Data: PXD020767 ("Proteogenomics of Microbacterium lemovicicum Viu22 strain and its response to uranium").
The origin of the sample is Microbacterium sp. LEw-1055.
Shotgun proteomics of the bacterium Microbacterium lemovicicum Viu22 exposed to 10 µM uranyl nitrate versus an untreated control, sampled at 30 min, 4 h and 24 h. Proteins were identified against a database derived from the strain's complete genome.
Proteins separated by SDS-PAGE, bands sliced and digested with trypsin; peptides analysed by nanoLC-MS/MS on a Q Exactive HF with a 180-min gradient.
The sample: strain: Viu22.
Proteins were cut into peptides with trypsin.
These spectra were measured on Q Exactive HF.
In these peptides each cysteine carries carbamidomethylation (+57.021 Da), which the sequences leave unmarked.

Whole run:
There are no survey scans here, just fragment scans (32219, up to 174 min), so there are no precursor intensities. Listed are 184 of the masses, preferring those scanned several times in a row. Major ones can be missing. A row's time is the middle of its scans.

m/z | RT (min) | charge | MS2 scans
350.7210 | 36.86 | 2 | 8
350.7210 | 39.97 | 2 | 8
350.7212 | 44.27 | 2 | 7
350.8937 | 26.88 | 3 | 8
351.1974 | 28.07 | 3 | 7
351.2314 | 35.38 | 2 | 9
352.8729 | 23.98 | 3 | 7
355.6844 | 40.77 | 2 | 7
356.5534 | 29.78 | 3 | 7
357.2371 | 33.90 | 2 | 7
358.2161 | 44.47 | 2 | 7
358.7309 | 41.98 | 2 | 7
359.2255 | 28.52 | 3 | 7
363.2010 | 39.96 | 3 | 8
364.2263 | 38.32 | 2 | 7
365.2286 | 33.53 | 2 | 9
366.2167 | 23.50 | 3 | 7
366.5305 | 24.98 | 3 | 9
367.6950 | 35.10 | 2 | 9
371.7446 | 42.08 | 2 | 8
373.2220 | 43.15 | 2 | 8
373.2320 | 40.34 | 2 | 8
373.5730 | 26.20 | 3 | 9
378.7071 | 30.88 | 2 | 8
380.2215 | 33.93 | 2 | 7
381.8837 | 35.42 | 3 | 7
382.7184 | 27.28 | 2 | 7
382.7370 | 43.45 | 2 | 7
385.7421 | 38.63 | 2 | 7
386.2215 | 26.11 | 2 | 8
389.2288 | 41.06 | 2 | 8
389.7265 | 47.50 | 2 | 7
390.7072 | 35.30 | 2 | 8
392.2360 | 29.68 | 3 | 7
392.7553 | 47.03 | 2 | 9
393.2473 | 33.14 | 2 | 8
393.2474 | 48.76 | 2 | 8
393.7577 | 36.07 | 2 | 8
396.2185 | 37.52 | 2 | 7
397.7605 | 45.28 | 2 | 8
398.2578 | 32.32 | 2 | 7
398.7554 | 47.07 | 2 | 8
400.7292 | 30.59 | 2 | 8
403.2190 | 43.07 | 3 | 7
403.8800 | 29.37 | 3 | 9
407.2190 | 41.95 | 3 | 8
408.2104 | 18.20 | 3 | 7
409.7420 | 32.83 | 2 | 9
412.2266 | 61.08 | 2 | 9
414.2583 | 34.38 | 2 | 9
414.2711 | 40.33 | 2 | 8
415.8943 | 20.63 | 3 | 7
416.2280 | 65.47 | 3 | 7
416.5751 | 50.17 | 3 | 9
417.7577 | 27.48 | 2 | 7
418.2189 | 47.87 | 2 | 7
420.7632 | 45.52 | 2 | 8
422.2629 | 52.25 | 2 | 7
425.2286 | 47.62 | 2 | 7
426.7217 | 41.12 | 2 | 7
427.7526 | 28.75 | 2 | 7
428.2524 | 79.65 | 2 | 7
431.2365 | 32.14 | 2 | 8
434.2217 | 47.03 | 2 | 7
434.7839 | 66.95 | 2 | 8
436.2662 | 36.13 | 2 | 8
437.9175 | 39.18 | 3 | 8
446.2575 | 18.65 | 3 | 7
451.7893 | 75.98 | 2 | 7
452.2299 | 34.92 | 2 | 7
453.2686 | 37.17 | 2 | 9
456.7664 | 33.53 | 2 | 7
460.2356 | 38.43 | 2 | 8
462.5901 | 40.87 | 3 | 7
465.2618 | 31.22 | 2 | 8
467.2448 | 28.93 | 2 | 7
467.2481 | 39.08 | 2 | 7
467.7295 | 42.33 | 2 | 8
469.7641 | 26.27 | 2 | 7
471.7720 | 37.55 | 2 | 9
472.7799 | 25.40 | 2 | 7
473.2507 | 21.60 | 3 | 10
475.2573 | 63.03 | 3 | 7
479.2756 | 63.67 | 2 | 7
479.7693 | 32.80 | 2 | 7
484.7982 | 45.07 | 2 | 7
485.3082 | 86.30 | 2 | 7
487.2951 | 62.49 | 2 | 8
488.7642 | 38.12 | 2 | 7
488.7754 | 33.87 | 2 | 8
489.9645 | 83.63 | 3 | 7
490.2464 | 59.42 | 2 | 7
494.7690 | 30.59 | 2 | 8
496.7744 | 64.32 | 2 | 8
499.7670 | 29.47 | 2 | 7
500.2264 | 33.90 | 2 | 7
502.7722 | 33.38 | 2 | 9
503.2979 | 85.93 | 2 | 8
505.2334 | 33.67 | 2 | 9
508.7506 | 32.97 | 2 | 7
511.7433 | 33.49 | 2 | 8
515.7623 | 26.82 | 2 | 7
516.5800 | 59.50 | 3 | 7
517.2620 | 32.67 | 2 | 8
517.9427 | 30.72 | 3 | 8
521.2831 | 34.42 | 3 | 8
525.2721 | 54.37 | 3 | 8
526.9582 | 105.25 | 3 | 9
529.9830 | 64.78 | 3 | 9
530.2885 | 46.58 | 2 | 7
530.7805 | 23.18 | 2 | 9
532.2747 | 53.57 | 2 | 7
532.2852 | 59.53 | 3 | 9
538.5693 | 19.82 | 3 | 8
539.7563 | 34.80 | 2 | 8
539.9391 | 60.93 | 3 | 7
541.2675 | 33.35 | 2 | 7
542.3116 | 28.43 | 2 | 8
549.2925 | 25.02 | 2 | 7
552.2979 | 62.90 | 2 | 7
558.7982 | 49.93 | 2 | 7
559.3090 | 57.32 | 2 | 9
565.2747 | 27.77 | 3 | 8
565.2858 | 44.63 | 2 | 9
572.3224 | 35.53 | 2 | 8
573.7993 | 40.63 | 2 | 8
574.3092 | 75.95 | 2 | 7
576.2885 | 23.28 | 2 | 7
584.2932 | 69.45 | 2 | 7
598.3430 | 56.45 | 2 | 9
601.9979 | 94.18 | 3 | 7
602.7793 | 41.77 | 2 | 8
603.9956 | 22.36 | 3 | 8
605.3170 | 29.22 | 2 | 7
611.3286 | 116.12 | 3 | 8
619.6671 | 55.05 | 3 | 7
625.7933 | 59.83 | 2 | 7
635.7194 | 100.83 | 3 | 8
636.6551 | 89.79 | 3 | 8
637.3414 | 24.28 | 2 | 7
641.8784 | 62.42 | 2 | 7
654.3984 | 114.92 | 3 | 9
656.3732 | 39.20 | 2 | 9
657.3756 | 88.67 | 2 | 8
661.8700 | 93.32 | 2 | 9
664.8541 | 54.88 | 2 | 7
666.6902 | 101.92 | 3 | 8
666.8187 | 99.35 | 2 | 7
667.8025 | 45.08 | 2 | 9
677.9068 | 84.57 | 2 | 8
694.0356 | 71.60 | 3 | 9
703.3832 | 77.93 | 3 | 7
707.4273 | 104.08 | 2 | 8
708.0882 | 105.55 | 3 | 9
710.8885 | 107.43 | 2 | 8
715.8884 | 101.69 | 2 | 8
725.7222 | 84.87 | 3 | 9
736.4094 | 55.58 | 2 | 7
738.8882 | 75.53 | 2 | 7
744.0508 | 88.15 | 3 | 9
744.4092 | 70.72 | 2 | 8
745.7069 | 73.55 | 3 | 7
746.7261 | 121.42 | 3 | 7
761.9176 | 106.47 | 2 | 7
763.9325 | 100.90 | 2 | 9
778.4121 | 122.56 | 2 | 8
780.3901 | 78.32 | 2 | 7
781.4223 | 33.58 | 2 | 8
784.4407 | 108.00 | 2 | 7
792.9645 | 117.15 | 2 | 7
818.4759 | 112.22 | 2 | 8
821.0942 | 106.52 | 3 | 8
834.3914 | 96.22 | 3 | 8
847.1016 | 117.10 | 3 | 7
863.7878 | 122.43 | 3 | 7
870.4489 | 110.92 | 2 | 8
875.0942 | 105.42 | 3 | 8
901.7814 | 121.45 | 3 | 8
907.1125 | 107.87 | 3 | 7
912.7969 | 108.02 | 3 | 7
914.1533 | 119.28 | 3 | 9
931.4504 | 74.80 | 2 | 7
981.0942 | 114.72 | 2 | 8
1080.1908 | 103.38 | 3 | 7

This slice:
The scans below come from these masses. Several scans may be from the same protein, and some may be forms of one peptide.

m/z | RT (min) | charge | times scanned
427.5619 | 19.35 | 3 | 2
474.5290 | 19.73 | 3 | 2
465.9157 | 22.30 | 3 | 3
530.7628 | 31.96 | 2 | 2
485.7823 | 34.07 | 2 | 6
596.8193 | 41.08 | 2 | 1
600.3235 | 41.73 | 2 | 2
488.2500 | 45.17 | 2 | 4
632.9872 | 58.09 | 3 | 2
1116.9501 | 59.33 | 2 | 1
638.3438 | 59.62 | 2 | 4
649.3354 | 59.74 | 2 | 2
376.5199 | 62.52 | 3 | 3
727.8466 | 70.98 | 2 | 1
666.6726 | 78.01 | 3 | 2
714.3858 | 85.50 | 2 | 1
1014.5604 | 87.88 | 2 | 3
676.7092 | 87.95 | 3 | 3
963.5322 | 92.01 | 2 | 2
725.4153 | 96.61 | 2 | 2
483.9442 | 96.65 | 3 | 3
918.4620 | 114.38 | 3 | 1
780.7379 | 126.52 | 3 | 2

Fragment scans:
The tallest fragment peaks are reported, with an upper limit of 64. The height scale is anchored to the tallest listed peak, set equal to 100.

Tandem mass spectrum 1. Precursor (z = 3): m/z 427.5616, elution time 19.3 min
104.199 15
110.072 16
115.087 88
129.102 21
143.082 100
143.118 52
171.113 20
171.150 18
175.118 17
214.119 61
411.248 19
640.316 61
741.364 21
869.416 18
Best hit: AAAVVGATGGDVHR, confident, 99%
Assignments: 110.072 imm(H) | 115.087 a(2) | 143.082 b(2) | 143.118 int(AV-CO) | 171.113 int(AV) | 175.118 y(1) | 214.119 b(3) | 411.248 y(3) | 640.316 y(6) | 741.364 y(7) | 869.416 y(9)

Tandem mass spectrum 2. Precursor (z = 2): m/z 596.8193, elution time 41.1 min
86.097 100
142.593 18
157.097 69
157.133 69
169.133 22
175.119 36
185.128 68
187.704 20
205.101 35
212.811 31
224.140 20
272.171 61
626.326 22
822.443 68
Best hit: LAADPVGAPEPR, fairly confident, 90%
Assignments: 86.097 imm(L/I) | 157.097 int(VG) | 157.133 a(2) | 175.119 y(1) | 185.128 b(2) | 272.171 y(2) | 626.326 y(6) | 822.443 y(8)

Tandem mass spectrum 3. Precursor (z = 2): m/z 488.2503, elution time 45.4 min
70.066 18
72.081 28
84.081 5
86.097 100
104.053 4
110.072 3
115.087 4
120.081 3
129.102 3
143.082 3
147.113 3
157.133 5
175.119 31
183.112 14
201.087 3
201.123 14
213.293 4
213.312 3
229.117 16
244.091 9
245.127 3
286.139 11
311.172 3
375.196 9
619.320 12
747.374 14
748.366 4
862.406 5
Best hit: LDGAMLAER, confident, 99%
Assignments: 86.097 imm(L/I) | 104.053 imm(M) | 175.119 y(1) | 201.087 int(AE) | 201.123 a(2) | 229.117 b(2) | 244.091 int(DGA) | 286.139 b(3) | 375.196 y(3) | 619.320 y(5) | 747.374 y(7) | 862.406 y(8)

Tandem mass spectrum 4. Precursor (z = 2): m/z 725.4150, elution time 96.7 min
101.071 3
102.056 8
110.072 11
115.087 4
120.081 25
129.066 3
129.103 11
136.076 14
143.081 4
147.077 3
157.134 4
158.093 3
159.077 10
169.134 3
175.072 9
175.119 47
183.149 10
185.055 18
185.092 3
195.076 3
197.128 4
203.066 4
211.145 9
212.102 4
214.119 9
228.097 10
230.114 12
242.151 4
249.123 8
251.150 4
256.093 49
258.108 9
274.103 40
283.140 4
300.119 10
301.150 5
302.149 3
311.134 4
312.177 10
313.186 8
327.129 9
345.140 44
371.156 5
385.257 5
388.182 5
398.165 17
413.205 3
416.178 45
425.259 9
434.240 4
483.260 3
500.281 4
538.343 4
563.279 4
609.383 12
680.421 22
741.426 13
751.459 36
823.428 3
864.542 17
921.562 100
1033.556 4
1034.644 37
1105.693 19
Best hit: DSAAAIGLAAAILHR, confident, 99%
Assignments: 110.072 imm(H) | 115.087 int(AA-CO) | 143.081 int(AA) | 158.093 y(1)-NH3 | 159.077 int(SA) | 175.072 a(2) | 175.119 y(1) | 185.055 b(2)-H2O | 203.066 b(2) | 212.102 int(SAA-H2O) | 214.119 int(AAA) | 230.114 int(SAA) | 242.151 int(AIG) | 251.150 int(LH) | 256.093 b(3)-H2O | 274.103 b(3) | 301.150 int(SAAA) | 312.177 y(2) | 313.186 int(AAIG) | 327.129 b(4)-H2O | 345.140 b(4) | 388.182 a(5) | 398.165 b(5)-H2O | 416.178 b(5) | 425.259 y(3) | 538.343 y(4) | 609.383 y(5) | 680.421 y(6) | 751.459 y(7) | 823.428 b(10)-H2O | 864.542 y(8) | 921.562 y(9) | 1034.644 y(10) | 1105.693 y(11)

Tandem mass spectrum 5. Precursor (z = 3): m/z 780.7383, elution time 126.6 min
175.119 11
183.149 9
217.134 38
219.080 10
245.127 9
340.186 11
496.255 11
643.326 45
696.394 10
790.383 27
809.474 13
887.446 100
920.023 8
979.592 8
Best hit: GLPLEKDLIVDMEPFFASYR, fairly confident, 90%
From: Fumarate reductase iron-sulfur subunit (MTE01_02870, A0A4Y3QGP9, Microbacterium testaceum)
Assignments: 175.119 y(1) | 340.186 int(PLE) | 496.255 y(4) | 643.326 y(5) | 696.394 int(PLEKDL) | 790.383 y(6) | 887.446 y(7) | 979.592 b(9)

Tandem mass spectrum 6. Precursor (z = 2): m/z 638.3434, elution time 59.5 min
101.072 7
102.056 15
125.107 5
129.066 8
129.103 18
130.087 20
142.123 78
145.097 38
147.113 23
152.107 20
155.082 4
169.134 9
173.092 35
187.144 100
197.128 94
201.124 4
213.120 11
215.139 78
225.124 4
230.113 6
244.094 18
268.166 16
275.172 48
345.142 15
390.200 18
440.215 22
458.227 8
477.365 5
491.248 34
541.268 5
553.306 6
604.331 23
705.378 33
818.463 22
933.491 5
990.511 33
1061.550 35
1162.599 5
Best hit: ITAGDLTLTDGAK, confident, 99%
Assignments: 101.072 int(AG-CO) | 129.066 int(AG) | 129.103 y(1)-H2O | 130.087 y(1)-NH3 | 145.097 int(TA-CO) | 147.113 y(1) | 155.082 int(TA-H2O) | 173.092 int(TA) | 187.144 a(2) | 197.128 b(2)-H2O | 201.124 y(2)-NH3 | 215.139 b(2) | 230.113 int(TAG) | 244.094 int(AGD) | 268.166 b(3)-H2O | 275.172 y(3) | 345.142 int(TAGD) | 390.200 y(4) | 440.215 b(5)-H2O | 458.227 b(5) | 491.248 y(5) | 604.331 y(6) | 705.378 y(7) | 818.463 y(8) | 933.491 y(9) | 990.511 y(10) | 1061.550 y(11) | 1162.599 y(12)

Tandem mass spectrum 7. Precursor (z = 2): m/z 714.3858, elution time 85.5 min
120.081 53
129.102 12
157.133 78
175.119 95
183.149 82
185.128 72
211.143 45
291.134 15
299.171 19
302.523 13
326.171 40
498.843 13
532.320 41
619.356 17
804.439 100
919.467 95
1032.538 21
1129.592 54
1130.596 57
Best hit: LANPLDGQSPFLR, confident, 99%
Assignments: 120.081 imm(F) | 157.133 a(2) | 175.119 y(1) | 183.149 int(PL-CO) | 185.128 b(2) | 211.143 int(PL) | 299.171 b(3) | 326.171 int(PLD) | 532.320 y(4) | 619.356 y(5) | 804.439 y(7) | 919.467 y(8) | 1032.538 y(9) | 1129.592 y(10) | 1130.596 y(10) M+1

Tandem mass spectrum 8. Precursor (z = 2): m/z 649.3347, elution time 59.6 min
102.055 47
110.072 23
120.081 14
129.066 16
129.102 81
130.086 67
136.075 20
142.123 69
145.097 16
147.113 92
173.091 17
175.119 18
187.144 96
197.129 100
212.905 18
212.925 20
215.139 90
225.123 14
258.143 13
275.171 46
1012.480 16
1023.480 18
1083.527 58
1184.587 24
Best hit: ITAGDLTLTDGAK + a sodium ion in place of a proton (+21.982 Da) (site open), tentative, 40%; or none of these, tentative, 60%
Assignments: 129.066 int(AG) | 129.102 y(1)-H2O | 130.086 y(1)-NH3 | 145.097 int(TA-CO) | 147.113 y(1) | 173.091 int(TA) | 187.144 a(2) | 197.129 b(2)-H2O | 215.139 b(2) | 258.143 y(3)-NH3 | 275.171 y(3) | 1083.527 y(11)

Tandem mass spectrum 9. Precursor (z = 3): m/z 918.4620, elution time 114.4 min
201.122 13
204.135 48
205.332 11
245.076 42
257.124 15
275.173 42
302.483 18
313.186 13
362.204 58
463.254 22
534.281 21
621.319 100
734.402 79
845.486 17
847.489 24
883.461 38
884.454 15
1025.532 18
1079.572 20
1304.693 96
Best hit: LAQQSQGAVAAYLDEETMLLSATSAGK, fairly confident, 90%
Assignments: 201.122 int(LS) | 204.135 y(2) | 245.076 int(DE) | 257.124 int(QQ) | 275.173 y(3) | 313.186 b(3) | 362.204 y(4) | 463.254 y(5) | 534.281 y(6) | 621.319 y(7) | 734.402 y(8) | 847.489 y(9) | 883.461 b(9) | 1025.532 b(11) | 1079.572 y(11)

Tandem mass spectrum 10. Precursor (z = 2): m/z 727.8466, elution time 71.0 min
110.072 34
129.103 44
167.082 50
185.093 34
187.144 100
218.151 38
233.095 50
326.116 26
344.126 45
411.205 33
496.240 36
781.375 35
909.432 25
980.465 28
Best hit: EMTLAGAGLDYDAK, fairly confident, 90%
Assignments: 129.103 y(1)-H2O | 218.151 y(2) | 233.095 a(2) | 344.126 b(3)-H2O | 496.240 y(4) | 781.375 y(7) | 909.432 y(9) | 980.465 y(10)

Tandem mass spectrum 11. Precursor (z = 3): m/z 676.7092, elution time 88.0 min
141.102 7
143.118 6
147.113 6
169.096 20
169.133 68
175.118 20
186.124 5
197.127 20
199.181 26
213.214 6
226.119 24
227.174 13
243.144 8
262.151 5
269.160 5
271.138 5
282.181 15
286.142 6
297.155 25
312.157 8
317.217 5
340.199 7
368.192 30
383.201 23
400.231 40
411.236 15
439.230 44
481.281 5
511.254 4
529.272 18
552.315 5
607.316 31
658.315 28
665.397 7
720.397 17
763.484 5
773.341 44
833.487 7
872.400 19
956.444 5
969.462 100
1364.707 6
Best hit: LLPAGAAAPALLPVDEEPQR, confident, 99%
Assignments: 141.102 int(PA-CO) | 169.096 int(PA) | 169.133 int(PV-CO) | 175.118 y(1) | 197.127 int(PV) | 199.181 a(2) | 226.119 int(PQ) | 227.174 b(2) | 271.138 int(AGAA) | 282.181 int(LPA) | 297.155 int(PAGA) | 312.157 int(PVD) | 368.192 int(PAGAA) | 383.201 y(3)-NH3 | 400.231 y(3) | 439.230 int(PAGAAA) | 529.272 y(4) | 658.315 y(5) | 665.397 b(8) | 773.341 y(6) | 833.487 b(10) | 969.462 y(8)

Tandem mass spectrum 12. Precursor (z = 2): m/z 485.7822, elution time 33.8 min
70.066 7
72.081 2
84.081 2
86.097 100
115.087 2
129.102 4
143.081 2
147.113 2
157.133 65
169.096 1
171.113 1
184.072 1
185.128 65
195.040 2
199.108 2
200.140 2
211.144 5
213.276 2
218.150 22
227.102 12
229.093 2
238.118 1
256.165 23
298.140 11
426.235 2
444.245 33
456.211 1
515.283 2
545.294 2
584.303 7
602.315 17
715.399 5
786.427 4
Best hit: LAAIGTPEAK, confident, 99%
Assignments: 70.066 imm(P) | 84.081 imm(K-NH3) | 86.097 imm(L/I) | 115.087 int(AA-CO) | 129.102 y(1)-H2O | 143.081 int(AA) | 147.113 y(1) | 157.133 a(2) | 171.113 int(IG) | 185.128 b(2) | 199.108 int(TP) | 200.140 y(2)-H2O | 218.150 y(2) | 227.102 int(PE) | 256.165 b(3) | 298.140 int(PEA) | 426.235 y(4)-H2O | 444.245 y(4) | 545.294 y(5) | 584.303 y(6)-H2O | 602.315 y(6) | 715.399 y(7)

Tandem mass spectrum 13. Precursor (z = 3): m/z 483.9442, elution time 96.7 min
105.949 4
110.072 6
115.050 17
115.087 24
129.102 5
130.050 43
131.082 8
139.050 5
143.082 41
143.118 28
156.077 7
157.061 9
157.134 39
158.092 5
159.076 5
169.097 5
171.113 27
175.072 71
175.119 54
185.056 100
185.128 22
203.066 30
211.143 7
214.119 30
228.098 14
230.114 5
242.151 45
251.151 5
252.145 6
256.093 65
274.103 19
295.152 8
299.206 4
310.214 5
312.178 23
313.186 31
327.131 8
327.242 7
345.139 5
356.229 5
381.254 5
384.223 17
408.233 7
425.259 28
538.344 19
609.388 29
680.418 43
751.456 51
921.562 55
The same neutral mass as scan 4, in a different charge state and at about the same time. The peaks in common include that scan's y(1), y(2), y(3), y(4), y(5), y(6), y(7) and y(9).
Best hit: DSAAAIGLAAAILHR, confident, 99%
Assignments: 110.072 imm(H) | 115.087 int(AA-CO) | 131.082 int(SA-CO) | 143.082 int(AA) | 143.118 int(IG-CO) | 157.134 int(AI-CO) | 158.092 y(1)-NH3 | 159.076 int(SA) | 171.113 int(IG) | 175.072 a(2) | 175.119 y(1) | 185.056 b(2)-H2O | 185.128 int(AI) | 203.066 b(2) | 214.119 int(AAA) | 230.114 int(SAA) | 242.151 int(AIG) | 251.151 int(LH) | 256.093 b(3)-H2O | 274.103 b(3) | 295.152 y(2)-NH3 | 312.178 y(2) | 313.186 int(AAIG) | 327.131 b(4)-H2O | 345.139 b(4) | 408.233 y(3)-NH3 | 425.259 y(3) | 538.344 y(4) | 609.388 y(5) | 680.418 y(6) | 751.456 y(7) | 921.562 y(9)

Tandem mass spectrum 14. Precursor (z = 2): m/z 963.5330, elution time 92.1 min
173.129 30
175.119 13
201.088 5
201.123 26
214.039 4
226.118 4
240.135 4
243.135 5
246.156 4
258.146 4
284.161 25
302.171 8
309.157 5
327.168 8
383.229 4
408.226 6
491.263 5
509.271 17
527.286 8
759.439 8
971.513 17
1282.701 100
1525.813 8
Best hit: TVTVGSVPLTPDEVVSVAR, fairly confident, 90%
Assignments: 173.129 a(2) | 175.119 y(1) | 201.123 b(2) | 240.135 int(TVG-H2O) | 246.156 y(2) | 258.146 int(TVG) | 284.161 b(3)-H2O | 302.171 b(3) | 383.229 b(4)-H2O | 527.286 b(6)-H2O | 759.439 y(7) | 971.513 y(9) | 1282.701 y(12) | 1525.813 y(15)

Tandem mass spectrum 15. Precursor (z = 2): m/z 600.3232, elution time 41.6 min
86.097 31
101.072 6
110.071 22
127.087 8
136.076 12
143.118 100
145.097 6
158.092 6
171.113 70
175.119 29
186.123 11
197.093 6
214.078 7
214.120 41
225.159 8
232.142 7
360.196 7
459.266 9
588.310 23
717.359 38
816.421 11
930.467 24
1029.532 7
Best hit: AVVNVEEVQGR, confident, 99%
Assignments: 101.072 imm(Q) | 143.118 a(2) | 158.092 y(1)-NH3 | 171.113 b(2) | 175.119 y(1) | 186.123 int(VN-CO) | 214.120 int(VN) | 232.142 y(2) | 360.196 y(3) | 459.266 y(4) | 588.310 y(5) | 717.359 y(6) | 816.421 y(7) | 930.467 y(8) | 1029.532 y(9)

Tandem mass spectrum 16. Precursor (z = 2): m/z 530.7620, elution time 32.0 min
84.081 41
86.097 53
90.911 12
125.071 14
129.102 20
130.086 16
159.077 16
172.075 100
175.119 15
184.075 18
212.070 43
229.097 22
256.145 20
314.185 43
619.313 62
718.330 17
Best hit: SAPWTQTGGR, leaning, 70%; or none of these, doubtful, 30%
Assignments: 159.077 b(2) | 175.119 y(1) | 619.313 y(6)

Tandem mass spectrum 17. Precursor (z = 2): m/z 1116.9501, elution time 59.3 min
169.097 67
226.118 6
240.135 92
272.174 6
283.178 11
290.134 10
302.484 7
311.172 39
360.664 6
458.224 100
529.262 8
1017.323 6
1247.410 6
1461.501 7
Best hit: TGGPDDEDDDETVDAATAPAAAE, fairly confident, 90%
Assignments: 240.135 int(APA) | 290.134 y(3) | 311.172 int(APAA) | 458.224 y(5) | 529.262 y(6) | 1017.323 b(10) | 1247.410 b(12) | 1461.501 b(14)

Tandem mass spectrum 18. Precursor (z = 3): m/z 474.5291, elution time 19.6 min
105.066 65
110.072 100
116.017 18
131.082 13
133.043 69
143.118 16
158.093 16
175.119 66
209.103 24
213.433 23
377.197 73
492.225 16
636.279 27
Best hit: SCAHGICGSDAMR, fairly confident, 90%
From: Fumarate reductase iron-sulfur subunit (MTE01_02870, A0A4Y3QGP9, Microbacterium testaceum)
Assignments: 110.072 imm(H) | 133.043 imm(C(cam)) | 158.093 y(1)-NH3 | 175.119 y(1) | 209.103 int(AH) | 377.197 y(3) | 492.225 y(4) | 636.279 y(6)

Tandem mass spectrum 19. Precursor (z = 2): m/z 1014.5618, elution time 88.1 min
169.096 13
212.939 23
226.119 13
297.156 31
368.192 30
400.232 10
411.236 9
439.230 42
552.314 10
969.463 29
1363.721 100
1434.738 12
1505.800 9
Best hit: LLPAGAAAPALLPVDEEPQR, fairly confident, 90%
Assignments: 169.096 int(PA) | 226.119 int(PQ) | 297.156 int(PAGA) | 368.192 int(PAGAA) | 400.232 y(3) | 439.230 int(PAGAAA) | 969.463 y(8) | 1363.721 y(12) | 1434.738 y(13) | 1505.800 y(14)

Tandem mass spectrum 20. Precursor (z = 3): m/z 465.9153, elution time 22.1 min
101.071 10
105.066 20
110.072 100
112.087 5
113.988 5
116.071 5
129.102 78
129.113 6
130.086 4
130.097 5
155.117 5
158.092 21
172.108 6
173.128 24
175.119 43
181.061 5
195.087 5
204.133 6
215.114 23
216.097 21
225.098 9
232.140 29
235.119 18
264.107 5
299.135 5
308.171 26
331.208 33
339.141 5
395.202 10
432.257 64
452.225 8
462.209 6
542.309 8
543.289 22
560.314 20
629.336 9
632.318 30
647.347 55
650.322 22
Best hit: LGHSGPTVSQTVGR, confident, 99%
From: DtxR family transcriptional regulator (MTE01_10270, A0A4Y3QJ04, Microbacterium testaceum)
Assignments: 101.071 imm(Q) | 110.072 imm(H) | 112.087 imm(R-NH3) | 129.113 imm(R) | 158.092 y(1)-NH3 | 175.119 y(1) | 195.087 int(GH) | 215.114 y(2)-NH3 | 216.097 int(SQ) | 225.098 int(HS) | 232.140 y(2) | 308.171 b(3) | 331.208 y(3) | 339.141 int(GHSG) | 395.202 b(4) | 432.257 y(4) | 452.225 b(5) | 542.309 y(5)-H2O | 543.289 y(5)-NH3 | 560.314 y(5) | 629.336 y(6)-H2O | 632.318 b(7)-H2O | 647.347 y(6) | 650.322 b(7)

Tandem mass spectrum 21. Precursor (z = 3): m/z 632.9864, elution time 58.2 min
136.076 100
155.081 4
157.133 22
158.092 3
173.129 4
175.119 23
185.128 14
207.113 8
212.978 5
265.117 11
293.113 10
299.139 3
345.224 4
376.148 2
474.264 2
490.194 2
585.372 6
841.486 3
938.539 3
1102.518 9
Best hit: LAYETSLPGYGDREVAR, fairly confident, 90%
Assignments: 136.076 imm(Y) | 155.081 int(PG) | 157.133 a(2) | 158.092 y(1)-NH3 | 175.119 y(1) | 185.128 b(2) | 265.117 int(YE-CO) | 293.113 int(YE) | 345.224 y(3) | 474.264 y(4) | 490.194 int(PGYGD) | 1102.518 y(10)-NH3

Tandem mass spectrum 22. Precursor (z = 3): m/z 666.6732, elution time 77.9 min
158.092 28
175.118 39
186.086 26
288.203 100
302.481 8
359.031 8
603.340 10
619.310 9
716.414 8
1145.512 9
Best hit: NADLAYRDPEHLLSDLR, fairly confident, 90%
Assignments: 158.092 a(2) | 175.118 y(1) | 186.086 b(2) | 288.203 y(2) | 603.340 y(5) | 1145.512 b(10)

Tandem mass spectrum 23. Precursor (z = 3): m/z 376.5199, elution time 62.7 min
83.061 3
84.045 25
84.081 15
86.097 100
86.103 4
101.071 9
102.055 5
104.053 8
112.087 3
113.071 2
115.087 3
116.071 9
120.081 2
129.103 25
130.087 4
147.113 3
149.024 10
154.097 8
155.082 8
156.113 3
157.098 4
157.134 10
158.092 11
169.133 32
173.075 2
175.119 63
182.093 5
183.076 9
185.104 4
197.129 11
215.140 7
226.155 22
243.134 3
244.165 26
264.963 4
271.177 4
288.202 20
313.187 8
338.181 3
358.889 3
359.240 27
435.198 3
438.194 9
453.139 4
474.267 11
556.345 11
Best hit: no reliable match

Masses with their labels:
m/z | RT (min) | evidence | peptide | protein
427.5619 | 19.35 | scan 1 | AAAVVGATGGDVHR | -
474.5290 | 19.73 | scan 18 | SCAHGICGSDAMR | Fumarate reductase iron-sulfur subunit (A0A4Y3QGP9)
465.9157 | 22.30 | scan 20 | LGHSGPTVSQTVGR | DtxR family transcriptional regulator (A0A4Y3QJ04)
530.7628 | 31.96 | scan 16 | SAPWTQTGGR (uncertain) | -
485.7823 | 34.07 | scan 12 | LAAIGTPEAK | -
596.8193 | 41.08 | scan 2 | LAADPVGAPEPR | -
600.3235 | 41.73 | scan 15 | AVVNVEEVQGR | -
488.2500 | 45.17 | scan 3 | LDGAMLAER | -
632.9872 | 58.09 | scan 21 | LAYETSLPGYGDREVAR | -
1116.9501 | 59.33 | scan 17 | TGGPDDEDDDETVDAATAPAAAE | -
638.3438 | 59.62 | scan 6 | ITAGDLTLTDGAK | -
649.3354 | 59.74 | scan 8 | ITAGDLTLTDGAK with a sodium ion in place of a proton (+21.982 Da) (unlocalised) (only a guess) | -
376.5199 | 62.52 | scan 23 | unknown | -
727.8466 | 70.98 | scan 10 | EMTLAGAGLDYDAK | -
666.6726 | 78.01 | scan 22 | NADLAYRDPEHLLSDLR | -
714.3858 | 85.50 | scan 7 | LANPLDGQSPFLR | -
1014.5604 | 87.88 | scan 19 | LLPAGAAAPALLPVDEEPQR | -
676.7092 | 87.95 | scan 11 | LLPAGAAAPALLPVDEEPQR | -
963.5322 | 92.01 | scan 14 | TVTVGSVPLTPDEVVSVAR | -
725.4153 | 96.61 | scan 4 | DSAAAIGLAAAILHR | -
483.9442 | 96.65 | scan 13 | DSAAAIGLAAAILHR | -
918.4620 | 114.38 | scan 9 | LAQQSQGAVAAYLDEETMLLSATSAGK | -
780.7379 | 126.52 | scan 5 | GLPLEKDLIVDMEPFFASYR | Fumarate reductase iron-sulfur subunit (A0A4Y3QGP9)

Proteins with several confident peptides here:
- Scans 5 and 18: 2 peptides of Fumarate reductase iron-sulfur subunit (MTE01_02870, A0A4Y3QGP9, Microbacterium testaceum). These scans cover residues 79-91 and 120-139 of its 261 residues.